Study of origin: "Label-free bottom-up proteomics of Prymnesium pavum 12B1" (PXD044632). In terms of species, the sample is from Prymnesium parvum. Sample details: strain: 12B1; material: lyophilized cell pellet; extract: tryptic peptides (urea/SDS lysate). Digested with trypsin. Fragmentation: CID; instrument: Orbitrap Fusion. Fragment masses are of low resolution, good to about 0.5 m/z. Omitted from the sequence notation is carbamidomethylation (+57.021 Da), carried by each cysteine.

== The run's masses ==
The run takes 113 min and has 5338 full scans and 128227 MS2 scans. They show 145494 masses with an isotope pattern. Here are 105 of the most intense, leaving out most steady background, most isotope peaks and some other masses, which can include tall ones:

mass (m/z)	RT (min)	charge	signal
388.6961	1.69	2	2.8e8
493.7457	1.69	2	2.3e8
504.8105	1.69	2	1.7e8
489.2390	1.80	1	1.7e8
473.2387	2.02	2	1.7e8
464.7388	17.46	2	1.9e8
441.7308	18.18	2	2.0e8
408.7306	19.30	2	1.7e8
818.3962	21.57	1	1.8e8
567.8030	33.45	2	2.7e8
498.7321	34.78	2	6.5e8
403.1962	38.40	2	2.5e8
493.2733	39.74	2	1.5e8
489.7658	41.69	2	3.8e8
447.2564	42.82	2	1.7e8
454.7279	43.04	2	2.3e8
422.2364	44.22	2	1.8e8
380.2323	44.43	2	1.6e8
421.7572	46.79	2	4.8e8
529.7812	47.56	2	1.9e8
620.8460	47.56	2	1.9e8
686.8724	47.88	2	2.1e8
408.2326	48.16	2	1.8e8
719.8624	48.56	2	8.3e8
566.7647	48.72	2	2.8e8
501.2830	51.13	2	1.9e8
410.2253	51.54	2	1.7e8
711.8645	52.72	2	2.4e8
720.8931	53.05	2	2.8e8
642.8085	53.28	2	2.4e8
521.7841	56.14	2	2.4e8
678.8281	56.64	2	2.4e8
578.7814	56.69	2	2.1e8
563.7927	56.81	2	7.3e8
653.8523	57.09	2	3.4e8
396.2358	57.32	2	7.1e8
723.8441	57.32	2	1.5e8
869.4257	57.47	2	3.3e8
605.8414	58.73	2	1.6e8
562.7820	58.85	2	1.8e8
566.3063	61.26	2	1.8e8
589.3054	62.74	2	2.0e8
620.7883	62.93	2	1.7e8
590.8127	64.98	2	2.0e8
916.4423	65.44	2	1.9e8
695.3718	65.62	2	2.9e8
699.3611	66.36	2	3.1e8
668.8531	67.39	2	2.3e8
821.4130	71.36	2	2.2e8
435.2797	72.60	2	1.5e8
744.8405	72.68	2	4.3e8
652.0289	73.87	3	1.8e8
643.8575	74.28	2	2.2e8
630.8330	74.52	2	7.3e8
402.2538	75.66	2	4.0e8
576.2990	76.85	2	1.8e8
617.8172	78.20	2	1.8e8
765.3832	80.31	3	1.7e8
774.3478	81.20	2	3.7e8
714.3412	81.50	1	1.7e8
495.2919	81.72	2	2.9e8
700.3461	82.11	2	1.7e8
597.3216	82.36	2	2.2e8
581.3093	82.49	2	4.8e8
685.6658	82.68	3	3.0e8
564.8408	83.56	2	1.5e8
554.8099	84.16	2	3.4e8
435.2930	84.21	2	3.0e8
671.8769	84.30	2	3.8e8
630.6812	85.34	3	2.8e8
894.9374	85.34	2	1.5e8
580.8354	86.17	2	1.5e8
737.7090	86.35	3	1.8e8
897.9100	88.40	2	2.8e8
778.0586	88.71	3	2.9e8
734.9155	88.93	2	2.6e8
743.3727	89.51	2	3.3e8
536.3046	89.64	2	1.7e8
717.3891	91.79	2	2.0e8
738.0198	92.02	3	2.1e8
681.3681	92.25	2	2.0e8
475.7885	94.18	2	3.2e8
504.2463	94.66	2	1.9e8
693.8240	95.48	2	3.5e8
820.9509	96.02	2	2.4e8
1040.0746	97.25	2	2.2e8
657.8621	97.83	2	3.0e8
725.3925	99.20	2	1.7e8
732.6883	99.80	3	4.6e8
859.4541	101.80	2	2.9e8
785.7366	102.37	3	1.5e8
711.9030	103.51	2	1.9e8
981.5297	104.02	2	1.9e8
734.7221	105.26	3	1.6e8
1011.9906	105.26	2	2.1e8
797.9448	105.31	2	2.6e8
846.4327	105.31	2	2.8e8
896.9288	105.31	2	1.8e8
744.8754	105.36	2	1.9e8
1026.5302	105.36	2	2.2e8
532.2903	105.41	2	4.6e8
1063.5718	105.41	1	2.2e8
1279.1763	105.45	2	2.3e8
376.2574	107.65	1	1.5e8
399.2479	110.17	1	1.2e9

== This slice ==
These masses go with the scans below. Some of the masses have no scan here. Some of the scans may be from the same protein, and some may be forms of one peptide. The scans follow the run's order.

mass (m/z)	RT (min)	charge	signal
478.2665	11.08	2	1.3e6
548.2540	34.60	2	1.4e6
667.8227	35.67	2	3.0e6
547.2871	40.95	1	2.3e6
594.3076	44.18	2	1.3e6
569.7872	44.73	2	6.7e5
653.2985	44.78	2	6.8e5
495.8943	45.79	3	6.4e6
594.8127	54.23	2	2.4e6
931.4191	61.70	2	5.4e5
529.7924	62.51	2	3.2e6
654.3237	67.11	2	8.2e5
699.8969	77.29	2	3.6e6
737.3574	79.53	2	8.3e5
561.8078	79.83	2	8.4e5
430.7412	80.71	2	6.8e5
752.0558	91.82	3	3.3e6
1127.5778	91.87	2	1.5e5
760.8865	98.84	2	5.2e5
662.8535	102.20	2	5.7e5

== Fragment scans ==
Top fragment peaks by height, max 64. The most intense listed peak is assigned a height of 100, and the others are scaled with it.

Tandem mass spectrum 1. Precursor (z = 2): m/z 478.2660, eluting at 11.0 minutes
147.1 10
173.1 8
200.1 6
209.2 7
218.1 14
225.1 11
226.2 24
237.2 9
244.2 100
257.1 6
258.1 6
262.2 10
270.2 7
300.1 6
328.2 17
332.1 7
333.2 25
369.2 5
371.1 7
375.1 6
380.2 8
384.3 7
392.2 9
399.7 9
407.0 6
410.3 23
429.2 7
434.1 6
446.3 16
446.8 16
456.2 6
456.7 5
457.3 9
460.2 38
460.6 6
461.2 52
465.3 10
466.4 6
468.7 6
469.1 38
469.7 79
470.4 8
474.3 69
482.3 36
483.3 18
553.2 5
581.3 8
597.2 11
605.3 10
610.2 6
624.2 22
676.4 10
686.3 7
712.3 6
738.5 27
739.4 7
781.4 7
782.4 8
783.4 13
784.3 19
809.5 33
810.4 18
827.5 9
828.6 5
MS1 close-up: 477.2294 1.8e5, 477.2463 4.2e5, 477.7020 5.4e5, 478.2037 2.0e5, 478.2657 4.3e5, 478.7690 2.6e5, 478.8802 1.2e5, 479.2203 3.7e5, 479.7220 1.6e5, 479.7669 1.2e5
Ion assignments: 147.1 (y(1)), 200.1 (y(2)-H2O), 218.1 (y(2)), 270.2 (b(2)), 328.2 (y(3)-H2O), 457.3 (y(5)-NH3), 465.3 (b(4)-NH3), 469.7 (precursor-H2O²⁺), 474.3 (y(5)), 482.3 (b(4)), 610.2 (b(6)), 738.5 (b(7)), 739.4 (b(7) iso1), 782.4 (y(8)-NH3), 809.5 (b(8)), 810.4 (b(8) iso1)
Candidate sequences:
* RLPDAGQAK, probability 99%
From: NACHT domain-containing protein (AB1Y20_011556, A0AB34IIW4)

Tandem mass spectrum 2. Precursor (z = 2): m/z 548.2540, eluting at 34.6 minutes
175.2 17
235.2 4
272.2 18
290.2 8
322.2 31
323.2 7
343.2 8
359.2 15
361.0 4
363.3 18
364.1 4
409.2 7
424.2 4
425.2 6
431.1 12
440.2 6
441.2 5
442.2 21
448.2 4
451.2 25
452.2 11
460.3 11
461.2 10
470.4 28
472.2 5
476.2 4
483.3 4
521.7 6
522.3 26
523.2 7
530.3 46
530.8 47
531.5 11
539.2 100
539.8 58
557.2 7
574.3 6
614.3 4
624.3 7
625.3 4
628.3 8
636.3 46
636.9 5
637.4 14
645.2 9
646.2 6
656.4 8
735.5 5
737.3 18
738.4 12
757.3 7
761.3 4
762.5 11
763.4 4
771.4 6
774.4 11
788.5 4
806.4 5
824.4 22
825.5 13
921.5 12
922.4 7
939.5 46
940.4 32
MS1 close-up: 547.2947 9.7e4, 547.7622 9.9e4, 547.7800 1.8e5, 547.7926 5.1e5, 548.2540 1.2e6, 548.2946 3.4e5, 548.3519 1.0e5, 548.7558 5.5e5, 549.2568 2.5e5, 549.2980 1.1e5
Ion assignments: 175.2 (y(1)), 272.2 (b(3)), 322.2 (y(2)), 359.2 (b(4)), 442.2 (b(5)-H2O), 451.2 (y(3)), 460.3 (b(5)), 470.4 (y(8)²⁺), 522.3 (y(4)), 523.2 (y(4) iso1), 539.2 (precursor-H2O²⁺), 557.2 (b(6)-NH3), 574.3 (b(6)), 628.3 (b(7)-NH3), 636.3 (y(5)), 645.2 (b(7)), 737.3 (y(6)), 757.3 (b(8)-NH3), 774.4 (b(8)), 806.4 (y(7)-H2O), 824.4 (y(7)), 825.5 (y(7) iso1), 921.5 (b(9)), 939.5 (y(8)), 940.4 (y(8) iso1)
Candidate sequences:
* GVDSTNAEFR, probability 99%
From: NACHT domain-containing protein (AB1Y20_011556, A0AB34IIW4)

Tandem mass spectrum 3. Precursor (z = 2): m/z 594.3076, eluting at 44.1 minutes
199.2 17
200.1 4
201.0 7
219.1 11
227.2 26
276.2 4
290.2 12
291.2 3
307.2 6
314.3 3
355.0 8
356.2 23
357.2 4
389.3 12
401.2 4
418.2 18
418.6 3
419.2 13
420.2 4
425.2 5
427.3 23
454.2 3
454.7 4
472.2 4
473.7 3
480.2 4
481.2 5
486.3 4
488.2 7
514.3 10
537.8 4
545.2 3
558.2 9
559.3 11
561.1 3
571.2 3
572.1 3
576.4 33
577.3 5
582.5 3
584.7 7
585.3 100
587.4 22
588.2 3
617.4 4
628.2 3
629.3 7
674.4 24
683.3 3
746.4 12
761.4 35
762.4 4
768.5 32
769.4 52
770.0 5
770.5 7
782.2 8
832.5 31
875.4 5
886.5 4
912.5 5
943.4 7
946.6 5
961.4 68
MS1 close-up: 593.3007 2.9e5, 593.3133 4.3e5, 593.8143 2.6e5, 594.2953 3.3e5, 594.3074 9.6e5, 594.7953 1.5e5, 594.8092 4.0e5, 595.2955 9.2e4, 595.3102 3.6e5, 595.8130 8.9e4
Ion assignments: 199.2 (a(2)), 227.2 (b(2)), 276.2 (y(2)), 356.2 (b(3)), 427.3 (b(4)), 481.2 (y(9)²⁺), 486.3 (a(5)), 514.3 (b(5)), 537.8 (y(10)²⁺), 585.3 (precursor-H2O²⁺), 587.4 (y(5)), 588.2 (y(5) iso1), 674.4 (y(6)), 761.4 (y(7)), 762.4 (y(7) iso1), 832.5 (y(8)), 912.5 (b(9)), 943.4 (y(9)-H2O), 961.4 (y(9))
Candidate sequences:
* LLEASSPDVEK, probability 99%
From: NACHT domain-containing protein (AB1Y20_011556, A0AB34IIW4)

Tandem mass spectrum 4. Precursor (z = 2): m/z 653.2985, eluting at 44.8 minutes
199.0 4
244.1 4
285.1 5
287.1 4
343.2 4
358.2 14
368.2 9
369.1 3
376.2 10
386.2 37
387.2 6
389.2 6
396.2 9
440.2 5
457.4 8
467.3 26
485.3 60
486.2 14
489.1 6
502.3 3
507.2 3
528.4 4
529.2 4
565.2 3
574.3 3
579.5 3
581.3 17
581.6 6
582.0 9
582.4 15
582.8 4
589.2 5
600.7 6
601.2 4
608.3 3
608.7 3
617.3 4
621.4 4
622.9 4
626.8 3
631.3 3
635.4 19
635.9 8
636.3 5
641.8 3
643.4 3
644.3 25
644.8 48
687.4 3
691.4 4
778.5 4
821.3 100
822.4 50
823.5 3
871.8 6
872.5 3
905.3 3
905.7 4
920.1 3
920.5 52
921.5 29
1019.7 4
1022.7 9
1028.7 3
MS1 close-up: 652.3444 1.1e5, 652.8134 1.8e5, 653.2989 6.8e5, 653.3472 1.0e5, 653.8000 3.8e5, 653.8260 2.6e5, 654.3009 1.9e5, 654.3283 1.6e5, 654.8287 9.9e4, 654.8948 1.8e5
Ion assignments: 287.1 (b(4)), 358.2 (a(5)), 368.2 (b(5)-H2O), 369.1 (b(5)-H2O iso1), 376.2 (y(3)-NH3), 386.2 (b(5)), 387.2 (b(5) iso1), 467.3 (b(6)-H2O), 485.3 (b(6)), 486.2 (b(6) iso1), 644.3 (precursor-H2O²⁺), 821.3 (y(7)), 822.4 (y(7) iso1), 920.5 (y(8)), 921.5 (y(8) iso1)
Candidate sequences:
* AASGVVPSEDDMK, probability 99%
From: NACHT domain-containing protein (AB1Y20_011556, A0AB34IIW4)

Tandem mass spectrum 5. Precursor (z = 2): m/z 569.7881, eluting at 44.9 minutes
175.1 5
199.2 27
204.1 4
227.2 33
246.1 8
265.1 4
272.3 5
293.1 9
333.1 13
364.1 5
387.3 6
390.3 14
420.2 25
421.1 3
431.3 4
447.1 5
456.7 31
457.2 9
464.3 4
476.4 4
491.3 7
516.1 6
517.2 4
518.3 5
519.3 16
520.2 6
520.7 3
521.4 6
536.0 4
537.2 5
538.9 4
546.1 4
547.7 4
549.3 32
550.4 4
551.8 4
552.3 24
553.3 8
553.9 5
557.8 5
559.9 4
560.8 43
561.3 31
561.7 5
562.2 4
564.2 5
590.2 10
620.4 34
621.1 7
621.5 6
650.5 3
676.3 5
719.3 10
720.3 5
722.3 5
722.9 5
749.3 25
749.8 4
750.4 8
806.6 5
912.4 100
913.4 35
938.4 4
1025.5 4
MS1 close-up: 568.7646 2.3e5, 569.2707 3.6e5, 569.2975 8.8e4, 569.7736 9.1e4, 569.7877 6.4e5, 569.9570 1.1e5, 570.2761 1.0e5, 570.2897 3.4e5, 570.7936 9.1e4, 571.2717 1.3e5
Ion assignments: 175.1 (y(1)), 199.2 (a(2)), 227.2 (b(2)), 246.1 (y(2)), 333.1 (y(3)), 390.3 (b(3)), 420.2 (y(4)), 421.1 (y(4) iso1), 456.7 (y(8)²⁺), 491.3 (a(4)), 519.3 (b(4)), 520.2 (b(4) iso1), 549.3 (y(5)), 550.4 (y(5) iso1), 560.8 (precursor-H2O²⁺), 590.2 (b(5)), 620.4 (y(6)), 719.3 (b(6)), 720.3 (b(6) iso1), 749.3 (y(7)), 912.4 (y(8)), 913.4 (y(8) iso1), 1025.5 (y(9))
Candidate sequences:
* LLYEAESSAR, probability 99%
From: Dynein regulatory complex protein 1 (AB1Y20_023014, A0AB34JE87)

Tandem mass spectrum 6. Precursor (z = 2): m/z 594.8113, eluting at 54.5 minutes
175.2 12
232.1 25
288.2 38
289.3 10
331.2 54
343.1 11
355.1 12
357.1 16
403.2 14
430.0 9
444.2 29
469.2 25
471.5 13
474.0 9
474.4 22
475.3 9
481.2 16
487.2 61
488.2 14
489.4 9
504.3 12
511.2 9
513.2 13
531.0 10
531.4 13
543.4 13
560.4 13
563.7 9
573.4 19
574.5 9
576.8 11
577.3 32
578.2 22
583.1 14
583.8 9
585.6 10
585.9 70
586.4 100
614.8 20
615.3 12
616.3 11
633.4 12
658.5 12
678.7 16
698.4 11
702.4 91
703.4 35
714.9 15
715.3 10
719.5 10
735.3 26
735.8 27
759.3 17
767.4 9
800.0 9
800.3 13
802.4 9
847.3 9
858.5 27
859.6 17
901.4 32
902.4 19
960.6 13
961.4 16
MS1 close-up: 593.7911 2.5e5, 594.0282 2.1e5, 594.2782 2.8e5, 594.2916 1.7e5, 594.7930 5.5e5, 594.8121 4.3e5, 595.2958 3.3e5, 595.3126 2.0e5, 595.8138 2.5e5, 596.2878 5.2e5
Ion assignments: 175.2 (y(1)), 232.1 (y(2)), 331.2 (y(3)), 343.1 (b(3)), 430.0 (b(4)), 444.2 (y(4)), 513.2 (b(5)-H2O), 543.4 (y(5)), 585.9 (precursor-H2O²⁺), 658.5 (y(6)), 759.3 (y(7)), 858.5 (b(8)), 859.6 (b(8) iso1), 960.6 (y(9))
Candidate sequences:
* IDNSTDVLVGR, probability 99%
From: NACHT domain-containing protein (AB1Y20_011556, A0AB34IIW4)

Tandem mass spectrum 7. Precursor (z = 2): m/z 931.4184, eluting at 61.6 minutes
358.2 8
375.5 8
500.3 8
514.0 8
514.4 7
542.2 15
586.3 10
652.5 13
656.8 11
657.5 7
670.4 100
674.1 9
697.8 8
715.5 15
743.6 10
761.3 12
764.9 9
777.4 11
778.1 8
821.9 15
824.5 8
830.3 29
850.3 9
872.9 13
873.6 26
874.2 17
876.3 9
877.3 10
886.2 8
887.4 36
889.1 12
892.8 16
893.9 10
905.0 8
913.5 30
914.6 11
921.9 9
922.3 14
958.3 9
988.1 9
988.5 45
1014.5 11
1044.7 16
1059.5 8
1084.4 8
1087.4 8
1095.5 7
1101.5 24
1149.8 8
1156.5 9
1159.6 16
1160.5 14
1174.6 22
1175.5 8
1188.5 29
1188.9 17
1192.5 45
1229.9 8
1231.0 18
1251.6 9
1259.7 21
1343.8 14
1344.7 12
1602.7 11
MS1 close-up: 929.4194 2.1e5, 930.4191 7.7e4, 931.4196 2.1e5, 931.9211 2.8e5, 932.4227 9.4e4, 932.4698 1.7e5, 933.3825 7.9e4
Ion assignments: 358.2 (y(3)-NH3), 514.0 (b(5)-H2O), 670.4 (y(6)), 674.1 (b(7)), 761.3 (b(8)), 830.3 (y(7)), 874.2 (b(9)), 887.4 (y(8)), 922.3 (precursor-H2O²⁺), 958.3 (b(10)-NH3), 988.5 (y(9)), 1014.5 (b(11)-H2O), 1084.4 (y(10)-NH3), 1101.5 (y(10)), 1188.5 (y(11)), 1192.5 (b(12)), 1259.7 (y(12)), 1602.7 (b(16))
Candidate sequences:
* AEGCNAASLTGCPPTDLK, probability 99%
From: NACHT domain-containing protein (AB1Y20_011556, A0AB34IIW4)

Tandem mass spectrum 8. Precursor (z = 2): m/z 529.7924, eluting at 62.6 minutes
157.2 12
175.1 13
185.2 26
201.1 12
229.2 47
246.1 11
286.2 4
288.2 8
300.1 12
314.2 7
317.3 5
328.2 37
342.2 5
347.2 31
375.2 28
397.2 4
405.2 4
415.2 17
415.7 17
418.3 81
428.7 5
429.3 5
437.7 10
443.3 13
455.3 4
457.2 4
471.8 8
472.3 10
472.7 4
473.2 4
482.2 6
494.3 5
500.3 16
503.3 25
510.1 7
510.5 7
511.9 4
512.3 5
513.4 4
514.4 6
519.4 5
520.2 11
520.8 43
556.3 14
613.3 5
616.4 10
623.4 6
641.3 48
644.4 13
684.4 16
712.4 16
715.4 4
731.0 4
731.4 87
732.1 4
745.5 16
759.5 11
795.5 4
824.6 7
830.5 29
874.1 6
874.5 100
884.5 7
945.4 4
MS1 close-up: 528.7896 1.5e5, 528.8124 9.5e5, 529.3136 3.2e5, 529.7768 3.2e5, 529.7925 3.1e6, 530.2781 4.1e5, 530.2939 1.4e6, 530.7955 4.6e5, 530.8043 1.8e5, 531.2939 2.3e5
Ion assignments: 157.2 (a(2)), 175.1 (y(1)), 185.2 (b(2)), 229.2 (y(2)-NH3), 246.1 (y(2)), 300.1 (b(3)), 347.2 (y(3)), 397.2 (b(4)-H2O), 415.2 (b(4)), 418.3 (y(4)), 437.7 (y(8)²⁺), 500.3 (a(5)), 520.8 (precursor-H2O²⁺), 613.3 (a(6)), 623.4 (b(6)-H2O), 641.3 (b(6)), 644.4 (y(6)), 684.4 (a(7)), 712.4 (b(7)), 759.5 (y(7)), 795.5 (b(8)-H2O), 874.5 (y(8)), 884.5 (b(9)), 945.4 (y(9))
Candidate sequences:
* LADDLIATAR, probability 99%
From: NACHT domain-containing protein (AB1Y20_011556, A0AB34IIW4)

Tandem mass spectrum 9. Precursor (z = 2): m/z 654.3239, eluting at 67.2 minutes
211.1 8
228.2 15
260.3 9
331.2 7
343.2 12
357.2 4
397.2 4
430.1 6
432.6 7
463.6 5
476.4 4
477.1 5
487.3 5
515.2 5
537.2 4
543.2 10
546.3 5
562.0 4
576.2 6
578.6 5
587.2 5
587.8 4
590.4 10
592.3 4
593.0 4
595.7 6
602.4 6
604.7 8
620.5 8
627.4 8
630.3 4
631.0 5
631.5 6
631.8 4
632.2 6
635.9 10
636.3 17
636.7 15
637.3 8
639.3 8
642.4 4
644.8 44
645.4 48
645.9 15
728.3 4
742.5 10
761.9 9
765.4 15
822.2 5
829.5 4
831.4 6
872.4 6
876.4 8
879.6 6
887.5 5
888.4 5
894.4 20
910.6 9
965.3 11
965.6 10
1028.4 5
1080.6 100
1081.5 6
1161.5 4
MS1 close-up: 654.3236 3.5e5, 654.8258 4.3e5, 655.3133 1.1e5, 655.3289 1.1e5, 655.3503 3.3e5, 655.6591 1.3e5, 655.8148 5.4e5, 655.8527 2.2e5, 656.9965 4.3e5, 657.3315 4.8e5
Ion assignments: 211.1 (b(2)-NH3), 228.2 (b(2)), 260.3 (y(2)), 343.2 (b(3)), 397.2 (b(4)-NH3), 487.3 (y(4)), 515.2 (a(5)), 543.2 (b(5)), 630.3 (a(6)), 645.4 (precursor-H2O²⁺), 765.4 (y(6)), 894.4 (y(7)), 965.6 (y(8)), 1080.6 (y(9)), 1081.5 (y(9) iso1), 1161.5 (b(10))
Candidate sequences:
* VQDAEDYNILK, probability 99%
From: Dynein regulatory complex protein 1 (AB1Y20_023014, A0AB34JE87)

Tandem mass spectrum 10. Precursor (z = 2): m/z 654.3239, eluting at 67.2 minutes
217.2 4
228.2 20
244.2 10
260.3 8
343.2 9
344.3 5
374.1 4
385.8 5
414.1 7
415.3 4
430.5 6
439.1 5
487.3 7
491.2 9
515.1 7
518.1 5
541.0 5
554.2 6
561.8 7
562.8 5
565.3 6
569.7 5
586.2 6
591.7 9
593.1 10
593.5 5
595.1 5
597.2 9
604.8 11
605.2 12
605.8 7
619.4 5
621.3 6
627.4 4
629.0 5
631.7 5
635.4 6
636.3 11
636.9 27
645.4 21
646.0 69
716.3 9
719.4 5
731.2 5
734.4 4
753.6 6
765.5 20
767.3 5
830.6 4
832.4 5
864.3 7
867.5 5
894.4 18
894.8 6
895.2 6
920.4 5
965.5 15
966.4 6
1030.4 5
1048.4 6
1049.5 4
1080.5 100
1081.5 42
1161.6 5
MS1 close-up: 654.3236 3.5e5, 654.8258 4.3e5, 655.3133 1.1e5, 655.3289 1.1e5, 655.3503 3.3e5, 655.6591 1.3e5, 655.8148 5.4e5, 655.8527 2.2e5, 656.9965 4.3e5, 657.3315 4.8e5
Same precursor as scan 9 and at about the same time. The peaks in common include scan 9's b(3), b(10), y(2), y(4), y(6), y(7), y(8) and y(9).
Ion assignments: 228.2 (b(2)), 260.3 (y(2)), 343.2 (b(3)), 487.3 (y(4)), 605.2 (y(10)²⁺), 645.4 (precursor-H2O²⁺), 765.5 (y(6)), 894.4 (y(7)), 965.5 (y(8)), 966.4 (y(8) iso1), 1030.4 (b(9)-H2O), 1048.4 (b(9)), 1049.5 (b(9) iso1), 1080.5 (y(9)), 1081.5 (y(9) iso1), 1161.6 (b(10))
Candidate sequences:
* VQDAEDYNILK, probability 99%
From: Dynein regulatory complex protein 1 (AB1Y20_023014, A0AB34JE87)

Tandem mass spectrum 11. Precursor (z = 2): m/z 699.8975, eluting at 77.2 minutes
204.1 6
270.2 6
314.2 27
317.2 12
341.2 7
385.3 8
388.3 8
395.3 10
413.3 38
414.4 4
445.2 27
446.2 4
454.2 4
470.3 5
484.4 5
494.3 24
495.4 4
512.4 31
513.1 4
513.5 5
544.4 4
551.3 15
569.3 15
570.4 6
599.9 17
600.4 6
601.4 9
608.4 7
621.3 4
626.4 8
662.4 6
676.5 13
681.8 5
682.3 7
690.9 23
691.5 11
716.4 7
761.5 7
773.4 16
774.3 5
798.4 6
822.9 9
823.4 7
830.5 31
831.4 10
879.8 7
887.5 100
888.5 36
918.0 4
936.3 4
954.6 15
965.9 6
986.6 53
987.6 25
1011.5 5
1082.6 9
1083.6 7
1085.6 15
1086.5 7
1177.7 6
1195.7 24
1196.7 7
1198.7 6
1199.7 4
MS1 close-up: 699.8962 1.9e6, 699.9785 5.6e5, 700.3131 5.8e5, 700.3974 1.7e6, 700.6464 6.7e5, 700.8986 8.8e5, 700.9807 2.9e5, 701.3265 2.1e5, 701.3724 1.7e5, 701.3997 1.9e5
Ion assignments: 204.1 (y(2)), 314.2 (b(3)), 317.2 (y(3)), 385.3 (a(4)), 388.3 (y(4)), 395.3 (b(4)-H2O), 413.3 (b(4)), 414.4 (b(4) iso1), 445.2 (y(5)), 446.2 (y(5) iso1), 484.4 (a(5)), 494.3 (b(5)-H2O), 512.4 (b(5)), 544.4 (y(6)), 551.3 (b(6)-H2O), 569.3 (b(6)), 570.4 (b(6) iso1), 599.9 (y(14)²⁺), 601.4 (y(7)), 608.4 (b(7)-H2O), 626.4 (b(7)), 690.9 (precursor-H2O²⁺), 716.4 (y(8)), 773.4 (y(9)), 774.3 (y(9) iso1), 798.4 (b(9)), 830.5 (y(10)), 831.4 (y(10) iso1), 887.5 (y(11)), 888.5 (y(11) iso1), 954.6 (b(11)), 986.6 (y(12)), 987.6 (y(12) iso1), 1011.5 (b(12)), 1082.6 (b(13)), 1083.6 (b(13) iso1), 1085.6 (y(13)), 1086.5 (y(13) iso1), 1177.7 (b(14)-H2O), 1195.7 (b(14)), 1196.7 (b(14) iso1), 1198.7 (y(14)), 1199.7 (y(14) iso1)
Candidate sequences:
* TVLVVGGGDGVGALGK, probability 99%
From: monogalactosyldiacylglycerol synthase (AB1Y20_018866, A0AB34JPV9)

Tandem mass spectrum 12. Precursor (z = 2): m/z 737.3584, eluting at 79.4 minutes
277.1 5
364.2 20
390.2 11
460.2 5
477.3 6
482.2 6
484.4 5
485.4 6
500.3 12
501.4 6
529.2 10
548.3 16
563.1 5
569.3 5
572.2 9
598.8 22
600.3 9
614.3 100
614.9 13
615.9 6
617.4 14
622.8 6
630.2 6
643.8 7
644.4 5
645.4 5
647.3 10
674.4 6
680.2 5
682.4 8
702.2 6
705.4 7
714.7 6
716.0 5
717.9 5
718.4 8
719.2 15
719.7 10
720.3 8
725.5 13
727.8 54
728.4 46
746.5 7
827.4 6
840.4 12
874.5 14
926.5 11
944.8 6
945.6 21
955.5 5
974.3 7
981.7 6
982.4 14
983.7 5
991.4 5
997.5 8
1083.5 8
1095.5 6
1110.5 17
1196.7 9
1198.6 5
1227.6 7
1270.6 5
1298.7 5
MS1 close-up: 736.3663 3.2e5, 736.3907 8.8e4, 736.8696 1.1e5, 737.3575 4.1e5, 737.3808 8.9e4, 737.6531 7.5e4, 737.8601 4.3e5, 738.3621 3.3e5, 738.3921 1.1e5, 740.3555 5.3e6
Ion assignments: 364.2 (y(3)), 460.2 (y(4)-NH3), 477.3 (y(4)), 529.2 (b(5)), 548.3 (y(5)), 572.2 (a(6)), 600.3 (b(6)), 614.3 (y(12)²⁺), 647.3 (y(6)), 728.4 (precursor-H2O²⁺), 746.5 (y(7)), 827.4 (b(8)), 874.5 (y(8)), 926.5 (b(9)), 945.6 (y(9)), 997.5 (b(10)), 1110.5 (b(11)), 1227.6 (y(12)), 1270.6 (b(12))
Candidate sequences:
* DMPNAAQVVAICGK, probability 99%
From: monogalactosyldiacylglycerol synthase (AB1Y20_018866, A0AB34JPV9)

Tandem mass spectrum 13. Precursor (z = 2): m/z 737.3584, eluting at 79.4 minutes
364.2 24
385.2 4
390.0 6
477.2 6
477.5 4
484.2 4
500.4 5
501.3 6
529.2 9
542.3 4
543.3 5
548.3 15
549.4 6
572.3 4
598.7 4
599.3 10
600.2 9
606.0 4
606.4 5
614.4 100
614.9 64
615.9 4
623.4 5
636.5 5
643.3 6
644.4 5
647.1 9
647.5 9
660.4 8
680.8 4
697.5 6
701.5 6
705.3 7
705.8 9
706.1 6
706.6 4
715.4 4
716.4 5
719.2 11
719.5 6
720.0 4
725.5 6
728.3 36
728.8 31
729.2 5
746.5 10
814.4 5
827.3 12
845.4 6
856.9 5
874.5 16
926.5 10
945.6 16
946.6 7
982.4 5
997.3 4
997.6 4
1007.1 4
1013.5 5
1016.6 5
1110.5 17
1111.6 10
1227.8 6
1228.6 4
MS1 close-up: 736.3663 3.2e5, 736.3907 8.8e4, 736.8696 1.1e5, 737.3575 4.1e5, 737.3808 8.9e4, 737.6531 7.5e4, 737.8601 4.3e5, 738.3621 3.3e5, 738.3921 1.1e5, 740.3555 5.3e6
Same precursor as scan 12 and at about the same time. Shared peaks include scan 12's y(4), y(5), y(6), y(7), y(8), y(9), y(12) and y(12)²⁺.
Ion assignments: 364.2 (y(3)), 477.2 (y(4)), 501.3 (a(5)), 529.2 (b(5)), 548.3 (y(5)), 549.4 (y(5) iso1), 572.3 (a(6)), 614.4 (y(12)²⁺), 647.5 (y(6)), 728.8 (precursor-H2O²⁺), 746.5 (y(7)), 827.3 (b(8)), 874.5 (y(8)), 926.5 (b(9)), 945.6 (y(9)), 946.6 (y(9) iso1), 997.6 (b(10)), 1016.6 (y(10)), 1110.5 (b(11)), 1111.6 (b(11) iso1), 1227.8 (y(12))
Candidate sequences:
* DMPNAAQVVAICGK, probability 99%
From: monogalactosyldiacylglycerol synthase (AB1Y20_018866, A0AB34JPV9)

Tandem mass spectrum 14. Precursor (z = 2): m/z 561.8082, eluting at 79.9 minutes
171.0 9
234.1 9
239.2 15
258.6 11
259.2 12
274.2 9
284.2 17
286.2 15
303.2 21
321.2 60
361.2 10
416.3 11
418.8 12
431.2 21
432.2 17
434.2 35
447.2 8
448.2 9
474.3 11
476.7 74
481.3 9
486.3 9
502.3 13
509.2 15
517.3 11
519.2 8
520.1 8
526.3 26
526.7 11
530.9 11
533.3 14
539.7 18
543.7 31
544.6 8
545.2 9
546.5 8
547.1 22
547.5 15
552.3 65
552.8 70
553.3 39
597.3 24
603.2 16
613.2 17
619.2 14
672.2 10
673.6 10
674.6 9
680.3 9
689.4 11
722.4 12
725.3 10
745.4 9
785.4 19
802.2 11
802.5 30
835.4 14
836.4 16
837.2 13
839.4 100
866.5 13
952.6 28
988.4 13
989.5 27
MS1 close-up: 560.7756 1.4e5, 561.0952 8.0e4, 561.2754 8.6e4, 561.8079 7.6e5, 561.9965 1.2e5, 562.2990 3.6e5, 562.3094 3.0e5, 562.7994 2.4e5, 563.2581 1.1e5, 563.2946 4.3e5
Ion assignments: 171.0 (b(2)), 234.1 (y(2)), 284.2 (b(3)), 321.2 (y(3)), 434.2 (y(4)), 476.7 (y(8)²⁺), 526.3 (b(5)), 533.3 (y(9)²⁺), 552.8 (precursor-H2O²⁺), 597.3 (y(5)), 689.4 (b(6)), 725.3 (y(6)), 785.4 (b(7)-NH3), 802.5 (b(7)), 839.4 (y(7)), 952.6 (y(8))
Candidate sequences:
* GLLNQYLSSK, probability 99%
From: Dynein regulatory complex protein 1 (AB1Y20_023014, A0AB34JE87)

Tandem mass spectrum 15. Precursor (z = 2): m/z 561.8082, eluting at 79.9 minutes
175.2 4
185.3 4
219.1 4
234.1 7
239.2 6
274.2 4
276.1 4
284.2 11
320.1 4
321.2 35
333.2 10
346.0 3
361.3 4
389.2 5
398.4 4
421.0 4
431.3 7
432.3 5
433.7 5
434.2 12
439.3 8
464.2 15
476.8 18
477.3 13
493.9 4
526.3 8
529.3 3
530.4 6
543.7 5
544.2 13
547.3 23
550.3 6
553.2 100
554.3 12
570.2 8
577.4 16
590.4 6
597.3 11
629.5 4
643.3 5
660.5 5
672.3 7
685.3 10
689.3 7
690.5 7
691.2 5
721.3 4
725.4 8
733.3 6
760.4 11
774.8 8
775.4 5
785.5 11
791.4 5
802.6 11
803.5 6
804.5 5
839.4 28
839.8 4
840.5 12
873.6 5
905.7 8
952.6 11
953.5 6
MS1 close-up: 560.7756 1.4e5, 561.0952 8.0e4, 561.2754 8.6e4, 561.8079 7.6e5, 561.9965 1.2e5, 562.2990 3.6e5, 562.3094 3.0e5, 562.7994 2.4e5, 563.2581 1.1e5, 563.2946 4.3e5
Same precursor as scan 14 and at about the same time. Recurring here: scan 14's y(2), y(3), y(4), y(5), y(6), y(7), y(8) and y(8)²⁺.
Ion assignments: 234.1 (y(2)), 284.2 (b(3)), 321.2 (y(3)), 434.2 (y(4)), 476.8 (y(8)²⁺), 526.3 (b(5)), 553.2 (precursor-H2O²⁺), 597.3 (y(5)), 672.3 (b(6)-NH3), 689.3 (b(6)), 725.4 (y(6)), 785.5 (b(7)-NH3), 802.6 (b(7)), 803.5 (b(7) iso1), 839.4 (y(7)), 952.6 (y(8)), 953.5 (y(8) iso1)
Candidate sequences:
* GLLNQYLSSK, probability 99%
From: Dynein regulatory complex protein 1 (AB1Y20_023014, A0AB34JE87)

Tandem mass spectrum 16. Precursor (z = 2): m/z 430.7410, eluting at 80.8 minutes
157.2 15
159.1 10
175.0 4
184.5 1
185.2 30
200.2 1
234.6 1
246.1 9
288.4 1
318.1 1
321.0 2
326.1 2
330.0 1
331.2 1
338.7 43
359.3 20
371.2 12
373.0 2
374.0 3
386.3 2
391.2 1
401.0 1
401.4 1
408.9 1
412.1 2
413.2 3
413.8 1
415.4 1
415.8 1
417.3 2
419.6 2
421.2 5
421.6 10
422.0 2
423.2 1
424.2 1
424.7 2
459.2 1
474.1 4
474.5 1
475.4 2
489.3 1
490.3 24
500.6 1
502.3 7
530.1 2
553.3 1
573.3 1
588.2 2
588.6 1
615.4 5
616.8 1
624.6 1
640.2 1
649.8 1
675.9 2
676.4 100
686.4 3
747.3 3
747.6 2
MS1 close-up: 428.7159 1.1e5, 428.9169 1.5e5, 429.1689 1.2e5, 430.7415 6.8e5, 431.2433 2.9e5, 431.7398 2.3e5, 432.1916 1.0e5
Ion assignments: 157.2 (a(2)), 159.1 (immonium W), 175.0 (y(1)), 185.2 (b(2)), 246.1 (y(2)), 338.7 (y(5)²⁺), 359.3 (y(3)), 371.2 (b(3)), 421.6 (precursor-H2O²⁺), 490.3 (y(4)), 502.3 (b(4)), 615.4 (b(5)), 676.4 (y(5)), 686.4 (b(6)), 747.3 (y(6))
Candidate sequences:
* LAWMIAR, probability 98%
From: NACHT domain-containing protein (AB1Y20_011556, A0AB34IIW4)

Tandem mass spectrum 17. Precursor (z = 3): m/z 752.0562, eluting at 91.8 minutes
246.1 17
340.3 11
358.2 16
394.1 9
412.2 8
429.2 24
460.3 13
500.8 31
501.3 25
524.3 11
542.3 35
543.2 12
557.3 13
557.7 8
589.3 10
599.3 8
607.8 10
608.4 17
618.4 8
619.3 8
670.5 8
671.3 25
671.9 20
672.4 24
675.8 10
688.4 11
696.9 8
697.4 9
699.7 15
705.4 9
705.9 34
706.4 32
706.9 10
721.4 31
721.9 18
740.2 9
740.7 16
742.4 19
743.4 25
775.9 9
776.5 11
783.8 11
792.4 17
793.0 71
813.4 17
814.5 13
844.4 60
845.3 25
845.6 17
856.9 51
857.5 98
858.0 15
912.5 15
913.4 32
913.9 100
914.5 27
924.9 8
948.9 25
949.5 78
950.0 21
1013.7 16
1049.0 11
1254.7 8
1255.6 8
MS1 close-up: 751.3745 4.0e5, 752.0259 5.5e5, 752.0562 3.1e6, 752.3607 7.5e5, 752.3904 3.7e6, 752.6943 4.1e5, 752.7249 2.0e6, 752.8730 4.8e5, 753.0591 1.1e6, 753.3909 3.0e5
Ion assignments: 246.1 (y(2)), 340.3 (b(4)-H2O), 358.2 (b(4)), 412.2 (b(5)-NH3), 429.2 (b(5)), 460.3 (y(4)), 500.8 (y(9)²⁺), 524.3 (b(6)-H2O), 542.3 (b(6)), 543.2 (b(6) iso1), 557.7 (y(10)²⁺), 607.8 (y(11)²⁺), 671.3 (b(7)), 671.9 (y(12)²⁺), 696.9 (b(14)-H2O²⁺), 699.7 (y(20)³⁺), 705.9 (b(14)²⁺), 721.4 (y(13)²⁺), 742.4 (b(8)), 792.4 (y(15)²⁺), 813.4 (b(9)), 844.4 (y(8)), 845.3 (y(8) iso1), 856.9 (y(16)²⁺), 912.5 (b(10)), 913.9 (y(17)²⁺), 948.9 (y(18)²⁺), 1049.0 (y(20)²⁺), 1254.7 (b(13))
Candidate sequences:
* ASAQALEAAVQTLRPDGDVDVK, probability 99%
From: monogalactosyldiacylglycerol synthase (AB1Y20_018866, A0AB34JPV9)

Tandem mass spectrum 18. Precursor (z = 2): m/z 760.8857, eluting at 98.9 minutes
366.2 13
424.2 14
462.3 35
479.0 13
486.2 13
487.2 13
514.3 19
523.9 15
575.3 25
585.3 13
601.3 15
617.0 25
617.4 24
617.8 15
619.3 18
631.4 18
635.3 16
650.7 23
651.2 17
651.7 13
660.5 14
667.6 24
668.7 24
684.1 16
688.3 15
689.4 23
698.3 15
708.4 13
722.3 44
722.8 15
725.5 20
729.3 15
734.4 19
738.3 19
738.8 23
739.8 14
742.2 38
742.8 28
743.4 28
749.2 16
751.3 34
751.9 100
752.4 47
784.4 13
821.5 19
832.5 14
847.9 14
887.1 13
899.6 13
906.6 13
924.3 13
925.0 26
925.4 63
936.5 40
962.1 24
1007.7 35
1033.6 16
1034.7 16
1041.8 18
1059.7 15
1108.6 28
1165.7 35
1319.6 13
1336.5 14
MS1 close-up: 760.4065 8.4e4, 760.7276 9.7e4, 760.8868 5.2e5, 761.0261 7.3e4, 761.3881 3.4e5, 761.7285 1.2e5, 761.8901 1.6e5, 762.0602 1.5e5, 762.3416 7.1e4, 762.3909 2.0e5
Ion assignments: 462.3 (y(3)), 486.2 (a(6)), 514.3 (b(6)), 575.3 (y(4)), 585.3 (b(7)), 722.3 (y(5)), 725.5 (y(13)²⁺), 751.9 (precursor-H2O²⁺), 821.5 (y(6)), 936.5 (y(7)), 1007.7 (y(8)), 1059.7 (b(11)), 1108.6 (y(9)), 1165.7 (y(10)), 1319.6 (y(12)-NH3)
Candidate sequences:
* ALGNGTADVFLWEK, probability 99%
From: Ca3427-like PBP 2 domain-containing protein (AB1Y20_022865, A0AB34JFF3)

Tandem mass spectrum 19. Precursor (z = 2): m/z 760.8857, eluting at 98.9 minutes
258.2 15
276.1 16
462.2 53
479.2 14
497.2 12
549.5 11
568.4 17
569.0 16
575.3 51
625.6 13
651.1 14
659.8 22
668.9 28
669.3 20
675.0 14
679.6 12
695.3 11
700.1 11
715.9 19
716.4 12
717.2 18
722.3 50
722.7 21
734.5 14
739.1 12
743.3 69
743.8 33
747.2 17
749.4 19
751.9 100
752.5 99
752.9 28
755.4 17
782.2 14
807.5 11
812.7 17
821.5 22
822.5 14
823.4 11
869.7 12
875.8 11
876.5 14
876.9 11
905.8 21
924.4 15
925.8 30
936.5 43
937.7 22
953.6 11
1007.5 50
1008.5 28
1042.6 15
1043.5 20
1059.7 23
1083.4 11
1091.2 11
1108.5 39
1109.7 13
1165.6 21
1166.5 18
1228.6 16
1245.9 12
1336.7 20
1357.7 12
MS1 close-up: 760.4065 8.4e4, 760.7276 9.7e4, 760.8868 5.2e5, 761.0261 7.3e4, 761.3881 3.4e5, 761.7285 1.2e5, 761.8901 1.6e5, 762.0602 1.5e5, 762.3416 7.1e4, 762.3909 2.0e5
Same precursor as scan 18 and at about the same time. Recurring here: scan 18's y(3), y(4), y(5), y(6), y(7), y(8), y(9) and y(10).
Ion assignments: 258.2 (y(2)-H2O), 276.1 (y(2)), 462.2 (y(3)), 497.2 (b(6)-NH3), 568.4 (b(7)-NH3), 575.3 (y(4)), 668.9 (y(12)²⁺), 722.3 (y(5)), 751.9 (precursor-H2O²⁺), 821.5 (y(6)), 822.5 (y(6) iso1), 936.5 (y(7)), 937.7 (y(7) iso1), 1007.5 (y(8)), 1008.5 (y(8) iso1), 1042.6 (b(11)-NH3), 1059.7 (b(11)), 1108.5 (y(9)), 1109.7 (y(9) iso1), 1165.6 (y(10)), 1166.5 (y(10) iso1), 1228.6 (b(12)-NH3), 1336.7 (y(12)), 1357.7 (b(13)-NH3)
Candidate sequences:
* ALGNGTADVFLWEK, probability 99%
From: Ca3427-like PBP 2 domain-containing protein (AB1Y20_022865, A0AB34JFF3)

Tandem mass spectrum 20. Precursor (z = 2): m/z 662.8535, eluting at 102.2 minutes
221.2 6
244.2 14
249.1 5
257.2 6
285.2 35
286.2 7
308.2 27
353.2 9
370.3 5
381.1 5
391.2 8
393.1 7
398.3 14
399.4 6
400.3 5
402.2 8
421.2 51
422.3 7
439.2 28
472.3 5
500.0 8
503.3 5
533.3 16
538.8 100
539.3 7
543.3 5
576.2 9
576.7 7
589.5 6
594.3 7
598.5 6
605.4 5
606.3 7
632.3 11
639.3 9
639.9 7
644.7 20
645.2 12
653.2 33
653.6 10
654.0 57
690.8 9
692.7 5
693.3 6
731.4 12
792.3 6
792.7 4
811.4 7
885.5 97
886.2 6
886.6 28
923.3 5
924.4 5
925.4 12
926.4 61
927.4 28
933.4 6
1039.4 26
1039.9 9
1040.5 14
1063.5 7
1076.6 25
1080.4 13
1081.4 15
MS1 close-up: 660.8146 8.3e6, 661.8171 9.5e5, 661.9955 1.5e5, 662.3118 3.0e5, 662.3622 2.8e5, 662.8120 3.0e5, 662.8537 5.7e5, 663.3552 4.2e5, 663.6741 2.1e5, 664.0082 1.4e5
Ion assignments: 221.2 (a(2)), 249.1 (b(2)), 402.2 (y(3)), 533.3 (y(4)), 538.8 (y(9)²⁺), 576.2 (b(5)-H2O), 589.5 (y(10)²⁺), 594.3 (b(5)), 632.3 (y(5)), 654.0 (precursor-H2O²⁺), 693.3 (b(6)), 731.4 (y(6)), 792.3 (b(7)), 923.3 (b(8)), 1076.6 (y(9))
Candidate sequences:
* FTPTFVVMNLR, probability 99%
From: NACHT domain-containing protein (AB1Y20_011556, A0AB34IIW4)

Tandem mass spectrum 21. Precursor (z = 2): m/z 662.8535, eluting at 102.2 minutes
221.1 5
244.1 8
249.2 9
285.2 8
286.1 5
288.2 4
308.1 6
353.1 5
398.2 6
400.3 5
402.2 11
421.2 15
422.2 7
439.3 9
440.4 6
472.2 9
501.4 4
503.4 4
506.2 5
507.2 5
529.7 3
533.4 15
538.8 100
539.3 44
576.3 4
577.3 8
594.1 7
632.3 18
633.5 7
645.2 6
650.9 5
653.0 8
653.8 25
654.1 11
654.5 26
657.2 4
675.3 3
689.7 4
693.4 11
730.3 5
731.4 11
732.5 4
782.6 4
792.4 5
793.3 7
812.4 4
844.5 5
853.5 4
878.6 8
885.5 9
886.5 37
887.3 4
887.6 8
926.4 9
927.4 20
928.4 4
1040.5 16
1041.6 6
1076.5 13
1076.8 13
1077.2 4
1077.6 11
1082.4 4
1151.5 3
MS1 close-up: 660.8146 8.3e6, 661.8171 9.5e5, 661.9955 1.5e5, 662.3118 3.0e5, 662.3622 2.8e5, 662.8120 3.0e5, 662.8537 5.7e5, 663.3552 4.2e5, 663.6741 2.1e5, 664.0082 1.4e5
Same precursor as scan 20 and at about the same time. Recurring here: scan 20's b(6), b(7), y(3), y(4), y(5), y(6), y(9) and y(9)²⁺.
Ion assignments: 221.1 (a(2)), 249.2 (b(2)), 288.2 (y(2)), 402.2 (y(3)), 533.4 (y(4)), 538.8 (y(9)²⁺), 576.3 (b(5)-H2O), 594.1 (b(5)), 632.3 (y(5)), 633.5 (y(5) iso1), 653.8 (precursor-H2O²⁺), 675.3 (b(6)-H2O), 693.4 (b(6)), 731.4 (y(6)), 732.5 (y(6) iso1), 792.4 (b(7)), 878.6 (y(7)), 1076.5 (y(9))
Candidate sequences:
* FTPTFVVMNLR, probability 99%
From: NACHT domain-containing protein (AB1Y20_011556, A0AB34IIW4)

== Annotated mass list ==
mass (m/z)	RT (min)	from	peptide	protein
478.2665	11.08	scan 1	RLPDAGQAK	NACHT domain-containing protein (A0AB34IIW4)
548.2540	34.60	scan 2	GVDSTNAEFR	NACHT domain-containing protein (A0AB34IIW4)
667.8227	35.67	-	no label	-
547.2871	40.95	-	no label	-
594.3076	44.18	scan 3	LLEASSPDVEK	NACHT domain-containing protein (A0AB34IIW4)
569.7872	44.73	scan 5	LLYEAESSAR	Dynein regulatory complex protein 1 (A0AB34JE87)
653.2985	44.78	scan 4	AASGVVPSEDDMK	NACHT domain-containing protein (A0AB34IIW4)
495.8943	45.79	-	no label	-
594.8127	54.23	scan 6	IDNSTDVLVGR	NACHT domain-containing protein (A0AB34IIW4)
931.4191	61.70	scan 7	AEGCNAASLTGCPPTDLK	NACHT domain-containing protein (A0AB34IIW4)
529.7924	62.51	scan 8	LADDLIATAR	NACHT domain-containing protein (A0AB34IIW4)
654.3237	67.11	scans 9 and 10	VQDAEDYNILK	Dynein regulatory complex protein 1 (A0AB34JE87)
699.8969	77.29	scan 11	TVLVVGGGDGVGALGK	monogalactosyldiacylglycerol synthase (A0AB34JPV9)
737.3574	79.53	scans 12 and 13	DMPNAAQVVAICGK	monogalactosyldiacylglycerol synthase (A0AB34JPV9)
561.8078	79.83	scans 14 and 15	GLLNQYLSSK	Dynein regulatory complex protein 1 (A0AB34JE87)
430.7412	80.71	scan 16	LAWMIAR	NACHT domain-containing protein (A0AB34IIW4)
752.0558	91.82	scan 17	ASAQALEAAVQTLRPDGDVDVK	monogalactosyldiacylglycerol synthase (A0AB34JPV9)
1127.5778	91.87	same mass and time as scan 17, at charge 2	ASAQALEAAVQTLRPDGDVDVK	monogalactosyldiacylglycerol synthase (A0AB34JPV9)
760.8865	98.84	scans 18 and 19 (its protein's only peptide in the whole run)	ALGNGTADVFLWEK	Ca3427-like PBP 2 domain-containing protein (A0AB34JFF3) (rests on one peptide)
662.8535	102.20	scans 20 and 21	FTPTFVVMNLR	NACHT domain-containing protein (A0AB34IIW4)

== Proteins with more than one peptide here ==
- Scans 1, 2, 3, 4, 6, 7, 8, 16, 20 and 21: 9 peptides of NACHT domain-containing protein (AB1Y20_011556, A0AB34IIW4). These scans cover residues 45-65, 415-425, 554-562, 819-828, 848-865, 925-937, 975-981 and 1113-1123 of its 1236 residues.
- Scans 5, 9, 10, 14 and 15: 3 peptides of Dynein regulatory complex protein 1 (AB1Y20_023014, A0AB34JE87). These scans cover residues 102-111, 257-267 and 625-634 of its 656 residues.
- Scans 11, 12, 13 and 17: 3 peptides of monogalactosyldiacylglycerol synthase (AB1Y20_018866, A0AB34JPV9). These scans cover residues 47-68, 247-262 and 274-287 of its 427 residues.